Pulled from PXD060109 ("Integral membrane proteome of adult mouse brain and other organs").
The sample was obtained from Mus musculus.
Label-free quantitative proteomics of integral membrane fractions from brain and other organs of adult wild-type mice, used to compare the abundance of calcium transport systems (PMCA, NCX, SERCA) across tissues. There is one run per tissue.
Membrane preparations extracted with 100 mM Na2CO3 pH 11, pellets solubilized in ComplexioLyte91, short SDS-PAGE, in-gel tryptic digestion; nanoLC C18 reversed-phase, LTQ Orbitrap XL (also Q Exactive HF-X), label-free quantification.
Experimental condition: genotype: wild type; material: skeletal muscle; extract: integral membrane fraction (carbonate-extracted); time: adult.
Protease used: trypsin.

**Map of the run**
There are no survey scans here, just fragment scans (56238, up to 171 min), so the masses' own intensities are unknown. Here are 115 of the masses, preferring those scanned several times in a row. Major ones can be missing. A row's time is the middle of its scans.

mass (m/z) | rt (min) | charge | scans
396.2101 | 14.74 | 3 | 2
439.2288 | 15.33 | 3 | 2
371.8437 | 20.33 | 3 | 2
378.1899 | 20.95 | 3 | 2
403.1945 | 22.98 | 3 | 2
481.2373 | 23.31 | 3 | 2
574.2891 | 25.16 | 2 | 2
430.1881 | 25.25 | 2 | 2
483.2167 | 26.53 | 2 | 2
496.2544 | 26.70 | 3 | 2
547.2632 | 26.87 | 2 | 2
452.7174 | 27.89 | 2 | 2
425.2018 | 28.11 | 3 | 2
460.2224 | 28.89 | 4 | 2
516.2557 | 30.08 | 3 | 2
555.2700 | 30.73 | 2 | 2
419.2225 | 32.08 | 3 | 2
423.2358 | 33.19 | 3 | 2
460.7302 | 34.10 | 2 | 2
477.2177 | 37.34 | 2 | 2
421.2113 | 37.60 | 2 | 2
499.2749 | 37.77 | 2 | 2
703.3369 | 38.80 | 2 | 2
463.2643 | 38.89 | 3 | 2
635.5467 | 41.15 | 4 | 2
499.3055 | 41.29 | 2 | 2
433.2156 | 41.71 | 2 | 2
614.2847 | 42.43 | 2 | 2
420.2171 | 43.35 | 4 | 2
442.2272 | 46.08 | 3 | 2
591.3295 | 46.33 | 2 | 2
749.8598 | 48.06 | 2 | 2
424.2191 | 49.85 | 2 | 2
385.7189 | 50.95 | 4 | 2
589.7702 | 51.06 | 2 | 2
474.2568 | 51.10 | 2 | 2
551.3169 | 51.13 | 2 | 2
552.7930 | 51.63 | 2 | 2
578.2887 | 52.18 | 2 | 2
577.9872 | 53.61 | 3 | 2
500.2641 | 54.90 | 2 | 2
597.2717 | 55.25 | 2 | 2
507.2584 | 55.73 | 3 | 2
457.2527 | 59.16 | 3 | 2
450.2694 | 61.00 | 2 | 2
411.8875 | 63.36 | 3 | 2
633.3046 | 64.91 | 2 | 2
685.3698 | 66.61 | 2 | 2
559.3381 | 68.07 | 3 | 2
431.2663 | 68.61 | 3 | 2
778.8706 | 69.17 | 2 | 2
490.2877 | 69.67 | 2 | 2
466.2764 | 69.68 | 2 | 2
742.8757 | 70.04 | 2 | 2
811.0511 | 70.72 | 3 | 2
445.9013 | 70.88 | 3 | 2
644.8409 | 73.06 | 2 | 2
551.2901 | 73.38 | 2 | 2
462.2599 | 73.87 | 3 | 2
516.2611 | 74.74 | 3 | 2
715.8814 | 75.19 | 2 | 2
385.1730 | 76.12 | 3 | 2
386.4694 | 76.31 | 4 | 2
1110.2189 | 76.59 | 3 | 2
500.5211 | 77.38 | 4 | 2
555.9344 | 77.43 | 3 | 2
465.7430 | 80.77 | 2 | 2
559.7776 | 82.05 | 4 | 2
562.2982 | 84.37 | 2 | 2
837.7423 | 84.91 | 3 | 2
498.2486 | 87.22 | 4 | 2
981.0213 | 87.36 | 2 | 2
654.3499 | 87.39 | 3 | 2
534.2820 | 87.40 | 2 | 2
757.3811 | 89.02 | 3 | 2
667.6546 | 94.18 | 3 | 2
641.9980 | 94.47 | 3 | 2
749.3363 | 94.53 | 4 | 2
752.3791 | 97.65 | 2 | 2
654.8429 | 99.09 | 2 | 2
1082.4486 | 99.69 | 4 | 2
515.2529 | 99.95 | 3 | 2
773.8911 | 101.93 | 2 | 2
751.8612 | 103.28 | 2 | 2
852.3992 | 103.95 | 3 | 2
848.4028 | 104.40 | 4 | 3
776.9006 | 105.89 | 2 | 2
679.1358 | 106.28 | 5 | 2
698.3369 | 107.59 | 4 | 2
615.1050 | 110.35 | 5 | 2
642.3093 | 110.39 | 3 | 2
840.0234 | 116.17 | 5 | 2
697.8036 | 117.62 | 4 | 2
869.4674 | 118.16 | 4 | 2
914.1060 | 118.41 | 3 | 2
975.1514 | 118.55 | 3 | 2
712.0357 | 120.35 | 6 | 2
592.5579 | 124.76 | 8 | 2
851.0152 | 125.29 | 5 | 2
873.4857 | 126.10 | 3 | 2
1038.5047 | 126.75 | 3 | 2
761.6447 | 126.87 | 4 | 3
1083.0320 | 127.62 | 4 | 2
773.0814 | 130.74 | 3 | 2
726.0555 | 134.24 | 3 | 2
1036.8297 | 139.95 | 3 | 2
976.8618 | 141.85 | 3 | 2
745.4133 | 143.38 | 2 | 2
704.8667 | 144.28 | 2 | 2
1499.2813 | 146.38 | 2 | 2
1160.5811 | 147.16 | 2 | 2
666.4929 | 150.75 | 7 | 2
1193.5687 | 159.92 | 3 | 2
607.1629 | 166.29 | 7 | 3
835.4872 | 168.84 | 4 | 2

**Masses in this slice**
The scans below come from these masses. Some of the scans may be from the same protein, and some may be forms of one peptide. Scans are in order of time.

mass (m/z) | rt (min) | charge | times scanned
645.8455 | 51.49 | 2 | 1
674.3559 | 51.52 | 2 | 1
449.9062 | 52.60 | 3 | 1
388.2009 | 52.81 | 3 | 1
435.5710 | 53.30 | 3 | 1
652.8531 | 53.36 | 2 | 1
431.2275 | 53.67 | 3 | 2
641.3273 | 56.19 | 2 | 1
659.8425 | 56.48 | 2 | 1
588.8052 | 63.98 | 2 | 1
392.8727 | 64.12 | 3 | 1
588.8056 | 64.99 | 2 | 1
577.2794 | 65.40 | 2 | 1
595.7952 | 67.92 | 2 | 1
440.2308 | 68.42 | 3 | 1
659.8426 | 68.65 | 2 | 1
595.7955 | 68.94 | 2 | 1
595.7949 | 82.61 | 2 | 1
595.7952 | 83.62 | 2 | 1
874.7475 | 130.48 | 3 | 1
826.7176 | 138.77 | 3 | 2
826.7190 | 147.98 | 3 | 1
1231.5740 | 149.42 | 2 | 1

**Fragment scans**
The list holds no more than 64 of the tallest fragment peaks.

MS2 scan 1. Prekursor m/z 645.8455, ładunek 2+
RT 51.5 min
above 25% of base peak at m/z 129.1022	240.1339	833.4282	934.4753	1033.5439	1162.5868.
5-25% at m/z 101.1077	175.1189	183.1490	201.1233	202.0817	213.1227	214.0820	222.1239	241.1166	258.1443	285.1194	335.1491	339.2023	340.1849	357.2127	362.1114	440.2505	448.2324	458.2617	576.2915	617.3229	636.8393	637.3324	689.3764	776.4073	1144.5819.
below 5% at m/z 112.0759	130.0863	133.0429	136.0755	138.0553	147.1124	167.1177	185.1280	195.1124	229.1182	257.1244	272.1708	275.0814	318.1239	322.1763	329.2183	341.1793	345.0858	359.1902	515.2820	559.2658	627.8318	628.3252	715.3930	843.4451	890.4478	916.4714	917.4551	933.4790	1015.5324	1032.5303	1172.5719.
Marked peaks: y1+ +R 175.12, y2+ +C[Carbamidomethyl] 335.15, y3+ +L 448.23, y4+ +Q 576.29, y5+ +I 689.38, y6+ +S 776.41, y7+ +G 833.43, y8+ +T 934.48, y9+ +V 1033.54, y10+ +E 1162.59, b2+ +KE 258.14, b3+ +V 357.21, b4+ +T 458.26, b5+ +G 515.28, b7+ +SI 715.39, y2-NH3+ 318.12, y4-NH3+ 559.27, y8-H2O+ 916.47, y8-NH3+ 917.46, y9-H2O+ 1015.53, y10-H2O+ 1144.58, b2-H2O+ 240.13, b2-NH3+ 241.12, b3-H2O+ 339.20, b3-NH3+ 340.18, b4-H2O+ 440.25, a1+ 101.11, a3+ 329.22, prec-H2O++ 636.84, prec-NH3++ 637.33, internal VT 201.12, internal EV 229.12, internal TGSI 359.19, imm(C(cam)) 133.04
What it could be:
* KEVTGSIQLC[Carbamidomethyl]R - very high, 99%

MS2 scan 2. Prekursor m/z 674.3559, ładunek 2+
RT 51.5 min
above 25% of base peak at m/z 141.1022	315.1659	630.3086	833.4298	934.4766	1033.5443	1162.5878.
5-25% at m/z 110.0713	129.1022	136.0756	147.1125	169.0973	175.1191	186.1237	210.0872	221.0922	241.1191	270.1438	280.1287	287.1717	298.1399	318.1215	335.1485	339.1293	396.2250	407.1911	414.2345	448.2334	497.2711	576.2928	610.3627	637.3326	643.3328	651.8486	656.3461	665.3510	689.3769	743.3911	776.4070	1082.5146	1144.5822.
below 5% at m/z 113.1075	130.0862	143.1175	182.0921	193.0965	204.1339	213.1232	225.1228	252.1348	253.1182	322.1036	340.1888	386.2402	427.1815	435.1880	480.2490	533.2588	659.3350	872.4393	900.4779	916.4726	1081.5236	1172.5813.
Marked peaks: y1+ +R 175.12, y2+ +C[Carbamidomethyl] 335.15, y3+ +L 448.23, y4+ +Q 576.29, y5+ +I 689.38, y6+ +S 776.41, y7+ +G 833.43, y8+ +T 934.48, y9+ +V 1033.54, y10+ +E 1162.59, b1+ +[Carbamidomethyl]-K 186.12, b2+ +E 315.17, b3+ +V 414.23, b6+ +TGS 659.34, b8+ +IQ 900.48, y2-NH3+ 318.12, y8-H2O+ 916.47, y10-H2O+ 1144.58, b2-NH3+ 298.14, b3-H2O+ 396.23, b4-H2O+ 497.27, a2+ 287.17, a3+ 386.24, prec-H2O++ 665.35
What it could be:
* [Carbamidomethyl]-KEVTGSIQLC[Carbamidomethyl]R - low, 45%
* K[Carbamidomethyl]EVTGSIQLC[Carbamidomethyl]R - low, 40%
Positional isomers that this scan does not fully resolve.

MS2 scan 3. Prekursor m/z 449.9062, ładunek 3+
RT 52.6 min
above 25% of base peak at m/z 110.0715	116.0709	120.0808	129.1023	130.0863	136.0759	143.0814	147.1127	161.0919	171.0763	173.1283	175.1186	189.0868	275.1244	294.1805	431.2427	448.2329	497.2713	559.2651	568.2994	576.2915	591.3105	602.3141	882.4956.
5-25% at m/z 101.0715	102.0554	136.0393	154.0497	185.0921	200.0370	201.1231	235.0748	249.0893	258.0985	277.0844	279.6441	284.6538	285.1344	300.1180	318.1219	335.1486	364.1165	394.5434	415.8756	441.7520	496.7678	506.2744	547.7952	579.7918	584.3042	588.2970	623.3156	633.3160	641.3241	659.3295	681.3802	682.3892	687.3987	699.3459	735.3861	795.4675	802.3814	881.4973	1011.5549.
Relative to scan 1, this peptide measures about 57.02 Da heavier. Shared peaks include that scan's y1+, y2+, y3+ and y4+.
Marked peaks: y1+ +R 175.12, y2+ +C[Carbamidomethyl] 335.15, y3+ +L 448.23, y4+ +Q 576.29, b6+ 659.33, y2-NH3+ 318.12, y4-NH3+ 559.27, b4-H2O+ 497.27, b6-H2O+ 641.32, imm(Q) 101.07
What it could be:
* KE[Carbamidomethyl]VTGSIQLC[Carbamidomethyl]R - low, 60%
* K[Carbamidomethyl]EVTGSIQLC[Carbamidomethyl]R - very low, 5%
Positional isomers that this scan does not fully resolve.

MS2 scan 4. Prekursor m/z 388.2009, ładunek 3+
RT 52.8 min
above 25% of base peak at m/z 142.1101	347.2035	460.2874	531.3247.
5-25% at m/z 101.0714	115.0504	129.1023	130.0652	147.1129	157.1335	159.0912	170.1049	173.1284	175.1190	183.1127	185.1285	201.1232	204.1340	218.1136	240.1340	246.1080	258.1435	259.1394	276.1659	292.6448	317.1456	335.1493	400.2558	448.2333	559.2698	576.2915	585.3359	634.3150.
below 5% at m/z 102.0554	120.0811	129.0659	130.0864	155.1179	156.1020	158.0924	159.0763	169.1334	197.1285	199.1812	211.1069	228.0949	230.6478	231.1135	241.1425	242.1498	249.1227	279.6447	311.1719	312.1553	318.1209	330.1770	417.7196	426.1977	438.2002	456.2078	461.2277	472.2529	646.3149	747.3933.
Relative to scan 1, this peptide measures about 128.10 Da lighter. Shared peaks include that scan's y1+, y2+, y3+ and y4+.
Marked peaks: y1+ +R 175.12, y2+ +C[Carbamidomethyl] 335.15, y3+ +L 448.23, y4+ +Q 576.29, y1-NH3+ 158.09, y2-NH3+ 318.12, y4-NH3+ 559.27, b2-H2O+ 211.11, b3-H2O+ 312.16, b5-H2O+ 456.21, a1+ 102.06, a2+ 201.12, imm(Q) 101.07
What it could be:
* EVTGSIQLC[Carbamidomethyl]R - high, 90%

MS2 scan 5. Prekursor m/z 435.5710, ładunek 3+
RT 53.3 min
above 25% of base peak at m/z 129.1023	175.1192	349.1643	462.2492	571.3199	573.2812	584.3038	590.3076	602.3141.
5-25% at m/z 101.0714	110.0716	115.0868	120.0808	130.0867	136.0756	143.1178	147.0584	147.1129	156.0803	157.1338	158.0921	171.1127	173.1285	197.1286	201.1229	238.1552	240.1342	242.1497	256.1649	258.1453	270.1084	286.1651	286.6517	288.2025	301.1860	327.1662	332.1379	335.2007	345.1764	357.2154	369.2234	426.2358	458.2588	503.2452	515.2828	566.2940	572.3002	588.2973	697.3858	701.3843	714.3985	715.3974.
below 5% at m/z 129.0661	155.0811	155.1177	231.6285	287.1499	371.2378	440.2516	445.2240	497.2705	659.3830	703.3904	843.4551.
Against scan 1, the neutral mass is about 14.01 Da heavier. Recurring here: scan 1's b2+, b3+, b4+, b5+, b7+ and y1+. Shifted by that mass: scan 1's y2+ to 349.16, y3+ to 462.25, y4+ to 590.31, y5+ to 703.39.
Marked peaks: y1+ +R 175.12, y2+ +C[Propionamide] 349.16, y3+ +L 462.25, y3++ 231.63, y4+ +Q 590.31, y5+ +I 703.39, b2+ +KE 258.15, b3+ +V 357.22, b4+ +T 458.26, b5+ +G 515.28, b6+ +S 602.31, b7+ +I 715.40, b8+ +Q 843.46, y1-NH3+ 158.09, y2-NH3+ 332.14, y3-NH3+ 445.22, y4-H2O+ 572.30, y4-NH3+ 573.28, b2-H2O+ 240.13, b4-H2O+ 440.25, b5-H2O+ 497.27, b6-H2O+ 584.30, b7-H2O+ 697.39, internal VT-CO 173.13, internal VT 201.12, internal IQ 242.15, internal VTGS 345.18, imm(Q) 101.07
What it could be:
* KEVTGSIQLC[Propionamide]R - high, 90%

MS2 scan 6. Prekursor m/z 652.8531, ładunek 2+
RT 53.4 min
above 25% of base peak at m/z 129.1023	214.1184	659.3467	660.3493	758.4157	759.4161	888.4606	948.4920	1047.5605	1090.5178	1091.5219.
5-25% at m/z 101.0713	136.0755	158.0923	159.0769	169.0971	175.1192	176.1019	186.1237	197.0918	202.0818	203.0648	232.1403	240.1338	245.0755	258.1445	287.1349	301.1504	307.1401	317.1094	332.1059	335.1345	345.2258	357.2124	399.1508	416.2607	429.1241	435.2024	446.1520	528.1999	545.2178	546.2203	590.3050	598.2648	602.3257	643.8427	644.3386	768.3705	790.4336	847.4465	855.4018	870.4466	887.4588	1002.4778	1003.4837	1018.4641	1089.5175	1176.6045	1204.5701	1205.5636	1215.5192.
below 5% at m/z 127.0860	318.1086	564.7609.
Same neutral mass as scan 5, in a different charge state and at about the same time. Recurring here: scan 5's b2+, b3+, y1+ and y4+.
Marked peaks: y1+ +R 175.12, y4+ +QLC[Propionamide] 590.31, y7+ +GSI 847.45, y8+ +T 948.49, y9+ +V 1047.56, y10+ +E 1176.60, b2+ +KE 258.14, b3+ +V 357.21, y1-NH3+ 158.09, b2-H2O+ 240.13, prec-H2O++ 643.84, prec-NH3++ 644.34, imm(Q) 101.07
What it could be:
* KEVTGSIQLC[Propionamide]R - moderate, 70%

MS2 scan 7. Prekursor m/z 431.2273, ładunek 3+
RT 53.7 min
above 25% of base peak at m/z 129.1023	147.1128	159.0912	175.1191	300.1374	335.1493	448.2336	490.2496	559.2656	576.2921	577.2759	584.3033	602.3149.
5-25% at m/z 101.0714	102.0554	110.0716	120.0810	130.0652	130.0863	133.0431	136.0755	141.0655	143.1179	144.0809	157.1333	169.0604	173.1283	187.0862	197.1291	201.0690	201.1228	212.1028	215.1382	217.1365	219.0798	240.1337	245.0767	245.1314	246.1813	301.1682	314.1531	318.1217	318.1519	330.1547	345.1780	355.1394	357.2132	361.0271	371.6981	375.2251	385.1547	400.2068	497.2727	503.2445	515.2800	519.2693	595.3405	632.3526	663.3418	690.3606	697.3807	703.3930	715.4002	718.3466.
Against scan 1, this peptide measures about 0.98 Da heavier. Recurring here: scan 1's b3+, b5+, b7+, y1+, y2+ and y3+. Moved by the same mass: that scan's y4+ to 577.28, y5+ to 690.36.
Marked peaks: y1+ +R 175.12, y2+ +C[Carbamidomethyl] 335.15, y3+ +L 448.23, y4+ +Q[Deamidated] 577.28, y5+ +I 690.36, b3+ +KEV 357.21, b5+ +TG 515.28, b6+ +S 602.31, b7+ +I 715.40, y2-NH3+ 318.12, y4-H2O+ 559.27, b2-H2O+ 240.13, b5-H2O+ 497.27, b6-H2O+ 584.30, internal VTGS 345.18, imm(E) 102.06, imm(C(cam)) 133.04
What it could be:
* KEVTGSIQ[Deamidated]LC[Carbamidomethyl]R - very high, 99%

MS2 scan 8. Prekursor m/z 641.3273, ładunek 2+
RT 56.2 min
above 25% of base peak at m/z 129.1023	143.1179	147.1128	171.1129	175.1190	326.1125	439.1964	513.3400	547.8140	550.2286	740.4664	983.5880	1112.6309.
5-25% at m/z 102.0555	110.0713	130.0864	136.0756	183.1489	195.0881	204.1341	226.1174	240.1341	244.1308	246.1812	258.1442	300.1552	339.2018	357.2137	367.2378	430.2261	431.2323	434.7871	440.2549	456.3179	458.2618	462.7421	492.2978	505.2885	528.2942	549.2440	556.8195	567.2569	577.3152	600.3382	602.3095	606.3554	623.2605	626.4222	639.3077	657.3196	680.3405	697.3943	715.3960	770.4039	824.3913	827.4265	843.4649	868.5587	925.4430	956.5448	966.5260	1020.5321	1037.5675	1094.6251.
Compared with scan 1, the neutral mass is about 9.04 Da lighter. The peaks in common include scan 1's b2+, b3+, b4+, b7+ and y1+. Shifted by that mass: that scan's y2+ to 326.11, y3+ to 439.20, y4+ to 567.26, y5+ to 680.34, y7+ to 824.39.
Marked peaks: y1+ +R 175.12, y2+ +C[Trioxidation] 326.11, y3+ +L 439.20, y4+ +Q 567.26, y5+ +I 680.34, y7+ +GS 824.39, y8+ +T 925.44, b2+ +KE 258.14, b3+ +V 357.21, b4+ +T 458.26, b6+ +GS 602.31, b7+ +I 715.40, b8+ +Q 843.46, b9+ +L 956.54, y4-H2O+ 549.24, y4-NH3+ 550.23, b2-H2O+ 240.13, b3-H2O+ 339.20, b4-H2O+ 440.25, b7-H2O+ 697.39, imm(E) 102.06
What it could be:
* KEVTGSIQLC[Trioxidation]R - high, 90%

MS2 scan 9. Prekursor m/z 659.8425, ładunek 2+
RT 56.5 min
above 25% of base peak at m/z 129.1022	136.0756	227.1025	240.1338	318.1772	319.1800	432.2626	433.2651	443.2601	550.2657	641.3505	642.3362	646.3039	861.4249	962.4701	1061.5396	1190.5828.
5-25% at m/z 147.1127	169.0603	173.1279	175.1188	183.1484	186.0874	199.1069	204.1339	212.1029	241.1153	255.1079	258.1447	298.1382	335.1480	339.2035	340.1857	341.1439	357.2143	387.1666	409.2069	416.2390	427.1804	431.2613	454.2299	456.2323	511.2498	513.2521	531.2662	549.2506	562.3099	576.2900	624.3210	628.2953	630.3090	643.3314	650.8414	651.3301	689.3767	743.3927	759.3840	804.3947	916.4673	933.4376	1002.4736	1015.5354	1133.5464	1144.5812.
Against scan 1, the neutral mass is about 27.99 Da heavier. The peaks in common include that scan's b2+, b3+, y1+, y2+, y4+ and y5+. Shifted by that mass: that scan's b7+ to 743.39, y6+ to 804.39, y7+ to 861.42, y8+ to 962.47, y9+ to 1061.54.
Marked peaks: y1+ +R 175.12, y2+ +C[Carbamidomethyl] 335.15, y4+ +QL 576.29, y5+ +I 689.38, y6+ +S[Formyl] 804.39, y7+ +G 861.42, y8+ +T 962.47, y9+ +V 1061.54, y10+ +E 1190.58, b2+ +KE 258.14, b3+ +V 357.21, b6+ +TGS[Formyl] 630.31, b7+ +I 743.39, b2-H2O+ 240.13, b2-NH3+ 241.12, b3-H2O+ 339.20, b3-NH3+ 340.19, prec-H2O++ 650.84, prec-NH3++ 651.33
What it could be:
* KEVTGS[Formyl]IQLC[Carbamidomethyl]R - high, 90%

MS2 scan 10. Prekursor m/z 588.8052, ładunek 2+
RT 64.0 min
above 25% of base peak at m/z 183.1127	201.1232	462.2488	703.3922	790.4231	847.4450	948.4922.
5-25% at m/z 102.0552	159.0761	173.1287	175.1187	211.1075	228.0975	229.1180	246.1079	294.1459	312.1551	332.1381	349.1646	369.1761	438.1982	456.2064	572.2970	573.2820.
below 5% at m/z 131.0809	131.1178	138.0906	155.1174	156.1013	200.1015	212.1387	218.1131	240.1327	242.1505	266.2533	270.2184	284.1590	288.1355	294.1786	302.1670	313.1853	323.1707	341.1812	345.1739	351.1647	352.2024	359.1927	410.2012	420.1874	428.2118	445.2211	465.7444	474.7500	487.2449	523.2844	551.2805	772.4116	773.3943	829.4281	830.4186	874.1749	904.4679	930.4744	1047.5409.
Against scan 4, this peptide measures about 14.01 Da heavier. The peaks in common include scan 4's y1+. Moved by the same mass: scan 4's y2+ to 349.16, y3+ to 462.25.
Marked peaks: y1+ +R 175.12, y2+ +C[Propionamide] 349.16, y3+ +L 462.25, y5+ +IQ 703.39, y5++ 352.20, y6+ +S 790.42, y7+ +G 847.45, y8+ +T 948.49, y8++ 474.75, b2+ +EV 229.12, y2-NH3+ 332.14, y3-NH3+ 445.22, y4-H2O+ 572.30, y4-NH3+ 573.28, y6-H2O+ 772.41, y6-NH3+ 773.39, y7-H2O+ 829.43, y7-NH3+ 830.42, y8-H2O+ 930.47, y8-H2O++ 465.74, b2-H2O+ 211.11, b3-H2O+ 312.16, b4-H2O+ 369.18, b5-H2O+ 456.21, a1+ 102.06, a2+ 201.12, a3+ 302.17, internal TG-CO 131.08, internal TG 159.08, internal TGS-H2O 228.10, internal IQ 242.15, internal TGS 246.11, internal LC[Propionamide] 288.14, internal VTGS 345.17, internal TGSI 359.19
What it could be:
* EVTGSIQLC[Propionamide]R - high, 90%

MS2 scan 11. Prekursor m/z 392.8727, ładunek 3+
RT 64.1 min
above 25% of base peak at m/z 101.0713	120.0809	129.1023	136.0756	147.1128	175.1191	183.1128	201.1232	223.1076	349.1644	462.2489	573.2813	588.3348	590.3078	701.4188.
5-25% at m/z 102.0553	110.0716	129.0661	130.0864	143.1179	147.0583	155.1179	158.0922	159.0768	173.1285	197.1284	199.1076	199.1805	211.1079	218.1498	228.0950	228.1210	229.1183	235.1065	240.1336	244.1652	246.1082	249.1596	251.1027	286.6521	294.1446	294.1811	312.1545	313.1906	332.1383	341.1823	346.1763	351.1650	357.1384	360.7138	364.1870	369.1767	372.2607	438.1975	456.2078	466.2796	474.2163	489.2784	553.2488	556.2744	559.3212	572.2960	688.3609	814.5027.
Same neutral mass as scan 10, at another charge and at about the same time. Shared peaks include scan 10's b2+, y1+, y2+ and y3+.
Marked peaks: y1+ +R 175.12, y2+ +C[Propionamide] 349.16, y3+ +L 462.25, y4+ +Q 590.31, b2+ +EV 229.12, b5+ +TGS 474.22, y1-NH3+ 158.09, y2-NH3+ 332.14, y4-H2O+ 572.30, y4-NH3+ 573.28, b2-H2O+ 211.11, b3-H2O+ 312.15, b4-H2O+ 369.18, b5-H2O+ 456.21, a1+ 102.06, a2+ 201.12, internal TGS 246.11, imm(Q) 101.07
What it could be:
* EVTGSIQLC[Propionamide]R - high, 90%

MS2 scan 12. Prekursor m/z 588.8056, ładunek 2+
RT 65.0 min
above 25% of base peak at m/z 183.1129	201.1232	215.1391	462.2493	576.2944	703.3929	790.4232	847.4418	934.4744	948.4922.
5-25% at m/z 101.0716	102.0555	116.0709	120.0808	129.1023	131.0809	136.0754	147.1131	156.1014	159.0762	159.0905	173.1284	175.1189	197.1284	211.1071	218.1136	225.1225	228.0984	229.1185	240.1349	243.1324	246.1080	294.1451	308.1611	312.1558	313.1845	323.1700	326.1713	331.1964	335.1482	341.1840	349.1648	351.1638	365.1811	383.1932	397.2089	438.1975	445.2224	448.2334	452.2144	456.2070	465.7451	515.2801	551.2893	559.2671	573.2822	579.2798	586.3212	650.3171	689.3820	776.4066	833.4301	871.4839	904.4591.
Same neutral mass as scan 11, at another charge. Recurring here: that scan's b2+, y1+, y2+ and y3+.
Marked peaks: y1+ +R 175.12, y2+ +C[Propionamide] 349.16, y3+ +L 462.25, y5+ +IQ 703.39, y6+ +S 790.42, y7+ +G 847.44, y8+ +T 948.49, b2+ +EV 229.12, y3-NH3+ 445.22, y4-NH3+ 573.28, y8-H2O++ 465.75, y9-H2O++ 515.28, b2-H2O+ 211.11, b3-H2O+ 312.16, b5-H2O+ 456.21, a1+ 102.06, a2+ 201.12, internal TG-CO 131.08, internal TG 159.08, internal TGS-H2O 228.10, internal TGS 246.11, imm(Q) 101.07
What it could be:
* EVTGSIQLC[Propionamide]R - high, 90%

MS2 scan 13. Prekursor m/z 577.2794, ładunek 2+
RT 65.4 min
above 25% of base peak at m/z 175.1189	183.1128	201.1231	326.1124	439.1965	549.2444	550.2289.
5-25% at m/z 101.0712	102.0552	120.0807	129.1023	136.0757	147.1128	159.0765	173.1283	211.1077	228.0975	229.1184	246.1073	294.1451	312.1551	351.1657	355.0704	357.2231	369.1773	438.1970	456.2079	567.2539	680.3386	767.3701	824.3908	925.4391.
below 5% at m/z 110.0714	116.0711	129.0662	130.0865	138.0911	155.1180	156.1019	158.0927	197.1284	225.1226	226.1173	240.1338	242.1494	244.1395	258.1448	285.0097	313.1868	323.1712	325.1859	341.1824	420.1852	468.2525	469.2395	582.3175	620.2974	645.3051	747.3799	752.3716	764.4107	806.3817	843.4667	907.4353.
Compared with scan 4, the neutral mass is about 9.04 Da lighter. Recurring here: that scan's y1+. Shifted by that mass: scan 4's y2+ to 326.11, y3+ to 439.20, y4+ to 567.25.
Marked peaks: y1+ +R 175.12, y2+ +C[Trioxidation] 326.11, y3+ +L 439.20, y4+ +Q 567.25, y5+ +I 680.34, y6+ +S 767.37, y7+ +G 824.39, y8+ +T 925.44, b2+ +EV 229.12, y1-NH3+ 158.09, y4-H2O+ 549.24, y4-NH3+ 550.23, y7-H2O+ 806.38, y8-H2O+ 907.44, b2-H2O+ 211.11, b3-H2O+ 312.16, b4-H2O+ 369.18, b5-H2O+ 456.21, a1+ 102.06, a2+ 201.12, internal TG 159.08, internal TGS-H2O 228.10, internal VTG-H2O 240.13, internal IQ 242.15, internal TGS 246.11, internal VTG 258.14, imm(Q) 101.07
What it could be:
* EVTGSIQLC[Trioxidation]R - high, 90%

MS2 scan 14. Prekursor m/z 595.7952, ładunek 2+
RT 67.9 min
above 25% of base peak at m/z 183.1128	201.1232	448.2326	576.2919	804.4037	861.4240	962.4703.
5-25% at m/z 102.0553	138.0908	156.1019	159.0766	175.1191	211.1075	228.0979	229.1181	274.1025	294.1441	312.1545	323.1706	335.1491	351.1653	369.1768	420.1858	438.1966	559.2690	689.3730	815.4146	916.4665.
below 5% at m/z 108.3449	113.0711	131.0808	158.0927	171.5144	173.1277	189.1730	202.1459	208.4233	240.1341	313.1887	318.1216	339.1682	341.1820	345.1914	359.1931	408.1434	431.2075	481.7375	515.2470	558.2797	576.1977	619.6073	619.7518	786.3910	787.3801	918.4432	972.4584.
Relative to scan 4, the neutral mass is about 27.99 Da heavier. Recurring here: that scan's y1+, y2+, y3+ and y4+.
Marked peaks: y1+ +R 175.12, y2+ +C[Carbamidomethyl] 335.15, y3+ +L 448.23, y4+ +Q 576.29, y5+ +I 689.37, y5++ 345.19, y6+ +S[Formyl] 804.40, y7+ +G 861.42, y8+ +T 962.47, y8++ 481.74, b2+ +EV 229.12, y1-NH3+ 158.09, y2-NH3+ 318.12, y4-H2O+ 558.28, y4-NH3+ 559.27, y6-H2O+ 786.39, y6-NH3+ 787.38, b2-H2O+ 211.11, b3-H2O+ 312.15, b4-H2O+ 369.18, a1+ 102.06, a2+ 201.12, internal TG-CO 131.08, internal TG 159.08, internal TGS[Formyl] 274.10
What it could be:
* EVTGS[Formyl]IQLC[Carbamidomethyl]R - high, 90%

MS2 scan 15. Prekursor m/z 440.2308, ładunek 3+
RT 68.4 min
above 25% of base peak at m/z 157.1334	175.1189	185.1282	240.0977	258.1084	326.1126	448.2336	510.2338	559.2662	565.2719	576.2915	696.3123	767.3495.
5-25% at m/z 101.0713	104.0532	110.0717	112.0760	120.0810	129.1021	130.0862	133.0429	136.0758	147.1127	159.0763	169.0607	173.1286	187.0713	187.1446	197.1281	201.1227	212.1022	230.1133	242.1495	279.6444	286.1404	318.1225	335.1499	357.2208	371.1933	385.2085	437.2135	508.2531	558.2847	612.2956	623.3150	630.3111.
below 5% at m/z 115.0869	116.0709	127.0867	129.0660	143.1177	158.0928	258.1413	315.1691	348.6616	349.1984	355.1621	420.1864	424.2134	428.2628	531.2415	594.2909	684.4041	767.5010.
The same neutral mass as scan 9, in a different charge state, but 12 min later. A modification may sit on another residue here, which would move the fragments between the two sites. Recurring here: that scan's b6+, y1+, y2+ and y4+.
Marked peaks: y1+ +R 175.12, y2+ +C[Carbamidomethyl] 335.15, y3+ +L 448.23, y4+ +Q 576.29, b2+ +K[Formyl]E 286.14, b3+ +V 385.21, b6+ +TGS 630.31, y1-NH3+ 158.09, y2-NH3+ 318.12, y4-H2O+ 558.28, y4-NH3+ 559.27, b6-H2O+ 612.30, a1+ 129.10, imm(Q) 101.07, imm(C(cam)) 133.04
What it could be:
* K[Formyl]EVTGSIQLC[Carbamidomethyl]R - low, 60%
* [Formyl]-KEVTGSIQLC[Carbamidomethyl]R - very low, 10%
Positional isomers that this scan does not fully resolve.

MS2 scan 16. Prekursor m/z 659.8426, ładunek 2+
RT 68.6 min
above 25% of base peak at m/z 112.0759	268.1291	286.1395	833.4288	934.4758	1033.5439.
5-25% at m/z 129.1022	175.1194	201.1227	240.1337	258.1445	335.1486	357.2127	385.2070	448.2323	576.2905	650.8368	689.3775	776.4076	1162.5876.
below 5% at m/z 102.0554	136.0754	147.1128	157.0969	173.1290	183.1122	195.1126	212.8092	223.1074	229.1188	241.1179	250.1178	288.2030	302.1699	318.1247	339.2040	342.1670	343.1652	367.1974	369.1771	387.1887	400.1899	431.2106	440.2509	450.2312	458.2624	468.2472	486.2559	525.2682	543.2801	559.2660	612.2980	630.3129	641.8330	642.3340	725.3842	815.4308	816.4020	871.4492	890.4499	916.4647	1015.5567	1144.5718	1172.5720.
The same precursor as scan 9, but 12 min later. A modification may sit on another residue here, which would move the fragments between the two sites. The peaks in common include scan 9's b6+, y1+, y2+, y4+ and y5+.
Marked peaks: y1+ +R 175.12, y2+ +C[Carbamidomethyl] 335.15, y3+ +L 448.23, y4+ +Q 576.29, y5+ +I 689.38, y6+ +S 776.41, y7+ +G 833.43, y8+ +T 934.48, y9+ +V 1033.54, y10+ +E 1162.59, b1+ +[Formyl]-K 157.10, b2+ +E 286.14, b3+ +V 385.21, b4+ +T 486.26, b5+ +G 543.28, b6+ +S 630.31, b8+ +IQ 871.45, b10+ +LC[Carbamidomethyl] 1144.57, y2-NH3+ 318.12, y3-NH3+ 431.21, y4-NH3+ 559.27, y7-NH3+ 816.40, y8-H2O+ 916.46, b2-H2O+ 268.13, b3-H2O+ 367.20, b4-H2O+ 468.25, b5-H2O+ 525.27, b6-H2O+ 612.30, b7-H2O+ 725.38, a1+ 129.10, a2+ 258.14, a3+ 357.21, a4+ 458.26, prec-H2O++ 650.84, internal VT-CO 173.13, internal VT-H2O 183.11, internal VT 201.12, internal EV 229.12, internal EVTG 387.19, imm(E) 102.06
What it could be:
* [Formyl]-KEVTGSIQLC[Carbamidomethyl]R - moderate, 80%
* K[Formyl]EVTGSIQLC[Carbamidomethyl]R - very low, 10%
Positional isomers that this scan does not fully resolve.

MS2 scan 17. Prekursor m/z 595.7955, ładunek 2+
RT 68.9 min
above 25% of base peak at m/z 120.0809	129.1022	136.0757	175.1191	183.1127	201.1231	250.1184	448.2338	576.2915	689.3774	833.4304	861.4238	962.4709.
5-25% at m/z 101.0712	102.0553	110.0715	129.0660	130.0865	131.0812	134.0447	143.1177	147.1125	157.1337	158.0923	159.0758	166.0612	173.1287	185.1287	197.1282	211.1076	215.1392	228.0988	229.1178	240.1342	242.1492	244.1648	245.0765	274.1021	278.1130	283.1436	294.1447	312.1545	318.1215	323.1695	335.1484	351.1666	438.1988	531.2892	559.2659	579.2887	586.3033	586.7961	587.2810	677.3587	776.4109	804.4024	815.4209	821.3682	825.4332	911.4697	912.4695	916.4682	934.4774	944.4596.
Same precursor as scan 14. Shared peaks include scan 14's y1+, y2+, y3+, y4+, y5+, y6+, y7+ and y8+.
Marked peaks: y1+ +R 175.12, y2+ +C[Carbamidomethyl] 335.15, y3+ +L 448.23, y4+ +Q 576.29, y5+ +I 689.38, y6+ +S[Formyl] 804.40, y7+ +G 861.42, y8+ +T 962.47, b2+ +EV 229.12, y1-NH3+ 158.09, y2-NH3+ 318.12, y4-NH3+ 559.27, y8-H2O+ 944.46, b2-H2O+ 211.11, b3-H2O+ 312.15, a1+ 102.06, a2+ 201.12, prec-NH3++ 587.28, internal TG-CO 131.08, internal TG 159.08, internal IQ 242.15, internal TGS[Formyl] 274.10, imm(Q) 101.07
What it could be:
* EVTGS[Formyl]IQLC[Carbamidomethyl]R - high, 85%

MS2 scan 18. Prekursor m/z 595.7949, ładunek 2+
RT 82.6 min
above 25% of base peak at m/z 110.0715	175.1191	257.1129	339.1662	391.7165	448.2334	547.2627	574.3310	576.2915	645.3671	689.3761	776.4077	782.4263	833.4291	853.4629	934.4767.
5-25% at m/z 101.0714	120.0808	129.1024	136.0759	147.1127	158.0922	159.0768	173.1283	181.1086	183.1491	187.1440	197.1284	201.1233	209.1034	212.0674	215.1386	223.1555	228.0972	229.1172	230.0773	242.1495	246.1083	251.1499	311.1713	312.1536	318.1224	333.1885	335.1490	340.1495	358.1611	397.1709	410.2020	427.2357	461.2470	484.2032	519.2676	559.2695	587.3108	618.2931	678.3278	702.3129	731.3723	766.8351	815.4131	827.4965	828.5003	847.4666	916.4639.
The same precursor as scan 14, but 15 min later. A modification may sit on another residue here, which would move the fragments between the two sites. The peaks in common include that scan's y1+, y2+, y3+, y4+ and y5+.
Marked peaks: y1+ +R 175.12, y2+ +C[Carbamidomethyl] 335.15, y3+ +L 448.23, y4+ +Q 576.29, y5+ +I 689.38, y6+ +S 776.41, y7+ +G 833.43, y8+ +T 934.48, b2+ +[Formyl]-EV 257.11, b3+ +T 358.16, y1-NH3+ 158.09, y2-NH3+ 318.12, y4-NH3+ 559.27, y7-H2O+ 815.41, y8-H2O+ 916.46, b3-H2O+ 340.15, b4-H2O+ 397.17, b5-H2O+ 484.20, a2+ 229.12, internal TGS-H2O 228.10, internal TGS 246.11, imm(Q) 101.07
What it could be:
* [Formyl]-EVTGSIQLC[Carbamidomethyl]R - high, 85%

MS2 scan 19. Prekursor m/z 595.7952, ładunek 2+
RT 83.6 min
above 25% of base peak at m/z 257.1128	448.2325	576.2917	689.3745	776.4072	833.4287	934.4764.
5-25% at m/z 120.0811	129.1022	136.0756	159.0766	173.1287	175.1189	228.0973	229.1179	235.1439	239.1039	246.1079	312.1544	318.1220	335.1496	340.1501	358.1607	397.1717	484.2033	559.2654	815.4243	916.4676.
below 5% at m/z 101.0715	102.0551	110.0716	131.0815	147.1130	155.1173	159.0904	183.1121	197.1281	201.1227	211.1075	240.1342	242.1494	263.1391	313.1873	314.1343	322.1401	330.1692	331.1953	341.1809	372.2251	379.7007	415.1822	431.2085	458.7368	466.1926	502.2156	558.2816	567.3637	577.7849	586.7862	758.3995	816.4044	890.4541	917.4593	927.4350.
Same precursor as scan 14, but 16 min later. A modification may sit on another residue here, which would move the fragments between the two sites. Recurring here: that scan's y1+, y2+, y3+, y4+ and y5+.
Marked peaks: y1+ +R 175.12, y2+ +C[Carbamidomethyl] 335.15, y3+ +L 448.23, y4+ +Q 576.29, y5+ +I 689.37, y6+ +S 776.41, y7+ +G 833.43, y8+ +T 934.48, b2+ +[Formyl]-EV 257.11, b3+ +T 358.16, b4+ +G 415.18, b5+ +S 502.22, y2-NH3+ 318.12, y3-NH3+ 431.21, y4-H2O+ 558.28, y4-NH3+ 559.27, y6-H2O+ 758.40, y6-H2O++ 379.70, y7-H2O+ 815.42, y7-NH3+ 816.40, y8-H2O+ 916.47, y8-H2O++ 458.74, b2-H2O+ 239.10, b3-H2O+ 340.15, b4-H2O+ 397.17, b5-H2O+ 484.20, a2+ 229.12, a3+ 330.17, prec-H2O++ 586.79, internal TG-CO 131.08, internal TG 159.08, internal VT-CO 173.13, internal VT-H2O 183.11, internal VT 201.12, internal TGS-H2O 228.10, internal IQ 242.15, internal TGS 246.11, imm(Q) 101.07, imm(E) 102.06
What it could be:
* [Formyl]-EVTGSIQLC[Carbamidomethyl]R - high, 85%

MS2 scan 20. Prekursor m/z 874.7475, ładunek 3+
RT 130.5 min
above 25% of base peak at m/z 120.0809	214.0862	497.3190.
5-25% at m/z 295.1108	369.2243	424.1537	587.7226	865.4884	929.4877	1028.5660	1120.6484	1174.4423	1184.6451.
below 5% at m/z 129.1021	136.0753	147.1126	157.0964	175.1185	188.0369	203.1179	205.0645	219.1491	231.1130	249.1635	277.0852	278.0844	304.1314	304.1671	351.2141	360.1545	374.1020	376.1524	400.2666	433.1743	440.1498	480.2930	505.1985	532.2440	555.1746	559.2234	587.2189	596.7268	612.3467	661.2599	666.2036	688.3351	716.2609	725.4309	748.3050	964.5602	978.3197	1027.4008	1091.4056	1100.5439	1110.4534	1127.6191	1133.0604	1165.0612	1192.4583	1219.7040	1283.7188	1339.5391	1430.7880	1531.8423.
Marked peaks: y1+ +K 147.11, y3+ +PR 400.27, y4+ +P 497.32, y4++ 249.16, y5+ +D 612.35, y6+ +L 725.43, y8+ +GM[Oxidation] 929.49, y9+ +V 1028.57, y10+ +V 1127.62, y11+ +G 1184.65, y12+ +V 1283.72, y13+ +F 1430.79, y14+ +T 1531.84, b3+ +FM[Dioxidation]E 440.15, b7+ 978.32, b8+ +L 1091.41, b9+ +T 1192.46, b10+ +F 1339.54, y1-H2O+ 129.10, y4-NH3+ 480.29, y8-CH4SO+ 865.49, y9-CH4SO+ 964.56, y11-CH4SO+ 1120.65, b9-H2O+ 1174.44, internal VG 157.10, internal GM[Oxidation] 205.06, internal VGM[Oxidation] 304.13, internal FVG 304.17, internal PPR 351.21, internal M[Oxidation]LD 376.15, internal YEM 424.15, internal GM[Oxidation]LD 433.17, imm(F) 120.08, imm(Y) 136.08
What it could be:
* FM[Dioxidation]EYEMDLTFVGVVGM[Oxidation]LDPPRK - high, 85%

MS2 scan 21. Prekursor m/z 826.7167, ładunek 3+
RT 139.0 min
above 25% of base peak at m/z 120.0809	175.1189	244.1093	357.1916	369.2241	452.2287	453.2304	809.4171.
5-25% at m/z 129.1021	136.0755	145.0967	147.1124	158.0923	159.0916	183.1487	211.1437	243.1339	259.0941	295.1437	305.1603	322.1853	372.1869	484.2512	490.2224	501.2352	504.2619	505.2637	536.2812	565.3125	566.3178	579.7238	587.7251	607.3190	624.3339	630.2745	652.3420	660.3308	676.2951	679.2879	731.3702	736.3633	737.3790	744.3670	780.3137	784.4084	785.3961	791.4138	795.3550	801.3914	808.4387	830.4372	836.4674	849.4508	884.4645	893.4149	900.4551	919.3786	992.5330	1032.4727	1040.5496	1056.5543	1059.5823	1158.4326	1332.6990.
Marked peaks: y1+ +R 175.12, y3+ +PP 369.22, y4+ +D 484.25, y6+ +M[Oxidation]L 744.37, y7+ +G 801.39, y8+ +V 900.46, y10+ +GV 1056.55, y1-NH3+ 158.09, y8-CH4SO+ 836.47, imm(F) 120.08, imm(Y) 136.08
What it could be:
* FM[Oxidation]EYEMDLTFVGVVGM[Oxidation]LDPPR - low, 45%
* FMEYEM[Oxidation]DLTFVGVVGM[Oxidation]LDPPR - low, 45%
Positional isomers that this scan does not fully resolve.

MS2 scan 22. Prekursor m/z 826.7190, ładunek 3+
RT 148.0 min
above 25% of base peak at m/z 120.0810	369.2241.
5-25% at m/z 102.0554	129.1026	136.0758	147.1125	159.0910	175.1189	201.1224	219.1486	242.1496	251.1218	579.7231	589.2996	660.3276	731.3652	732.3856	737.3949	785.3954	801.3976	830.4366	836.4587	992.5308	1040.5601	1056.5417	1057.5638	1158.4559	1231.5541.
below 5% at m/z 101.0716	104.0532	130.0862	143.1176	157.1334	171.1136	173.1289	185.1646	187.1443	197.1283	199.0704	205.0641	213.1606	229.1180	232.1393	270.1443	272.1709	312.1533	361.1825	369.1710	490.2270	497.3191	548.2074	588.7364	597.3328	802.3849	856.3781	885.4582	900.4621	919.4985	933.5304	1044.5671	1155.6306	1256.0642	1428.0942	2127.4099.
Marked peaks: y1+ +R 175.12, y2+ +P 272.17, y3+ +P 369.22, y5+ +LD 597.33, y7+ +GM[Oxidation] 801.40, y8+ +V 900.46, y10+ +GV 1056.54, y11+ +V 1155.63, y7-CH4SO+ 737.39, y8-CH4SO+ 836.46, b9-H2O+ 1158.46, a2+ 251.12, internal DL-CO 201.12, internal GM[Oxidation] 205.06, internal DL 229.12, imm(E) 102.06, imm(M) 104.05, imm(F) 120.08, imm(Y) 136.08
What it could be:
* FMEYEM[Oxidation]DLTFVGVVGM[Oxidation]LDPPR - low, 50%
* FM[Oxidation]EYEMDLTFVGVVGM[Oxidation]LDPPR - low, 40%
Positional isomers that this scan does not fully resolve.

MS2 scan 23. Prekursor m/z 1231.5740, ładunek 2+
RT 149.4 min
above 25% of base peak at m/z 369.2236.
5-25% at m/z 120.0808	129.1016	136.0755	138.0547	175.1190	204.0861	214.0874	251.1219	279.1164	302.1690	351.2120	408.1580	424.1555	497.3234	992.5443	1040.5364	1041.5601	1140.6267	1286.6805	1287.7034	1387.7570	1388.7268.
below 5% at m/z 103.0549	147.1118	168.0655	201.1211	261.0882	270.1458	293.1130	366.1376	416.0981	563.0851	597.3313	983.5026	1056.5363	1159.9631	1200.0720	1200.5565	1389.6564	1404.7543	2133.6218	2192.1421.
Marked peaks: y1+ +R 175.12, y3+ +PP 369.22, y5+ +LD 597.33, y10+ 1040.54, y12+ +FV 1286.68, y13+ +T 1387.76, b2+ +FM 279.12, b3+ +E 408.16, y3-H2O+ 351.21, a2+ 251.12, internal ME 261.09, internal EY 293.11, internal MEY 424.16, imm(F) 120.08, imm(Y) 136.08
What it could be:
* FMEYEM[Oxidation]DLTFVGVVGMLDPPR - high, 90%

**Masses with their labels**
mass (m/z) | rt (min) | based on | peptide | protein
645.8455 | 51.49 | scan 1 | KEVTGSIQLC[Carbamidomethyl]R | Atp2a1
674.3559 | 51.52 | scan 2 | [Carbamidomethyl]-KEVTGSIQLC[Carbamidomethyl]R (site uncertain) | Atp2a1
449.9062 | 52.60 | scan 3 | KE[Carbamidomethyl]VTGSIQLC[Carbamidomethyl]R (uncertain) | Atp2a1, if the peptide is right
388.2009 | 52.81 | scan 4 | EVTGSIQLC[Carbamidomethyl]R | Atp2a1
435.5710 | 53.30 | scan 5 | KEVTGSIQLC[Propionamide]R | Atp2a1
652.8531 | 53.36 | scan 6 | KEVTGSIQLC[Propionamide]R (uncertain) | Atp2a1, if the peptide is right
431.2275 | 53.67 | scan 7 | KEVTGSIQ[Deamidated]LC[Carbamidomethyl]R | Atp2a1
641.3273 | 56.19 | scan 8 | KEVTGSIQLC[Trioxidation]R | Atp2a1
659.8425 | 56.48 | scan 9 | KEVTGS[Formyl]IQLC[Carbamidomethyl]R | Atp2a1
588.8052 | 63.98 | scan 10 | EVTGSIQLC[Propionamide]R | Atp2a1
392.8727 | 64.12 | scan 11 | EVTGSIQLC[Propionamide]R | Atp2a1
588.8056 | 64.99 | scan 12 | EVTGSIQLC[Propionamide]R | Atp2a1
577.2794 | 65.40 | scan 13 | EVTGSIQLC[Trioxidation]R | Atp2a1
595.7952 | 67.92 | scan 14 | EVTGS[Formyl]IQLC[Carbamidomethyl]R | Atp2a1
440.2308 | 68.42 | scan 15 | K[Formyl]EVTGSIQLC[Carbamidomethyl]R (uncertain) | Atp2a1, if the peptide is right
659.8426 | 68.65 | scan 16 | [Formyl]-KEVTGSIQLC[Carbamidomethyl]R (site uncertain) | Atp2a1
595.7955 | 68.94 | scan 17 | EVTGS[Formyl]IQLC[Carbamidomethyl]R | Atp2a1
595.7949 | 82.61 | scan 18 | [Formyl]-EVTGSIQLC[Carbamidomethyl]R | Atp2a1
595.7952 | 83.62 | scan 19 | [Formyl]-EVTGSIQLC[Carbamidomethyl]R | Atp2a1
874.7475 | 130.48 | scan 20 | FM[Dioxidation]EYEMDLTFVGVVGM[Oxidation]LDPPRK | Atp2a1
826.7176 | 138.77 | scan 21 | FM[Oxidation]EYEMDLTFVGVVGM[Oxidation]LDPPR (site uncertain) | Atp2a1
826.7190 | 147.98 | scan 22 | FMEYEM[Oxidation]DLTFVGVVGM[Oxidation]LDPPR (site uncertain) | Atp2a1
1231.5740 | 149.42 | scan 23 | FMEYEM[Oxidation]DLTFVGVVGMLDPPR | Atp2a1

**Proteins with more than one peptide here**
- Scans 1, 2, 4, 5, 7, 8, 9, 10, 11, 12, 13, 14, 16, 17, 18, 19, 20, 21, 22 and 23: 4 peptides of Sarcoplasmic/endoplasmic reticulum calcium ATPase 1 (Atp2a1, Q8R429). These scans cover residues 584-615 of its 994 residues. Scans 3, 6 and 15 may belong here too.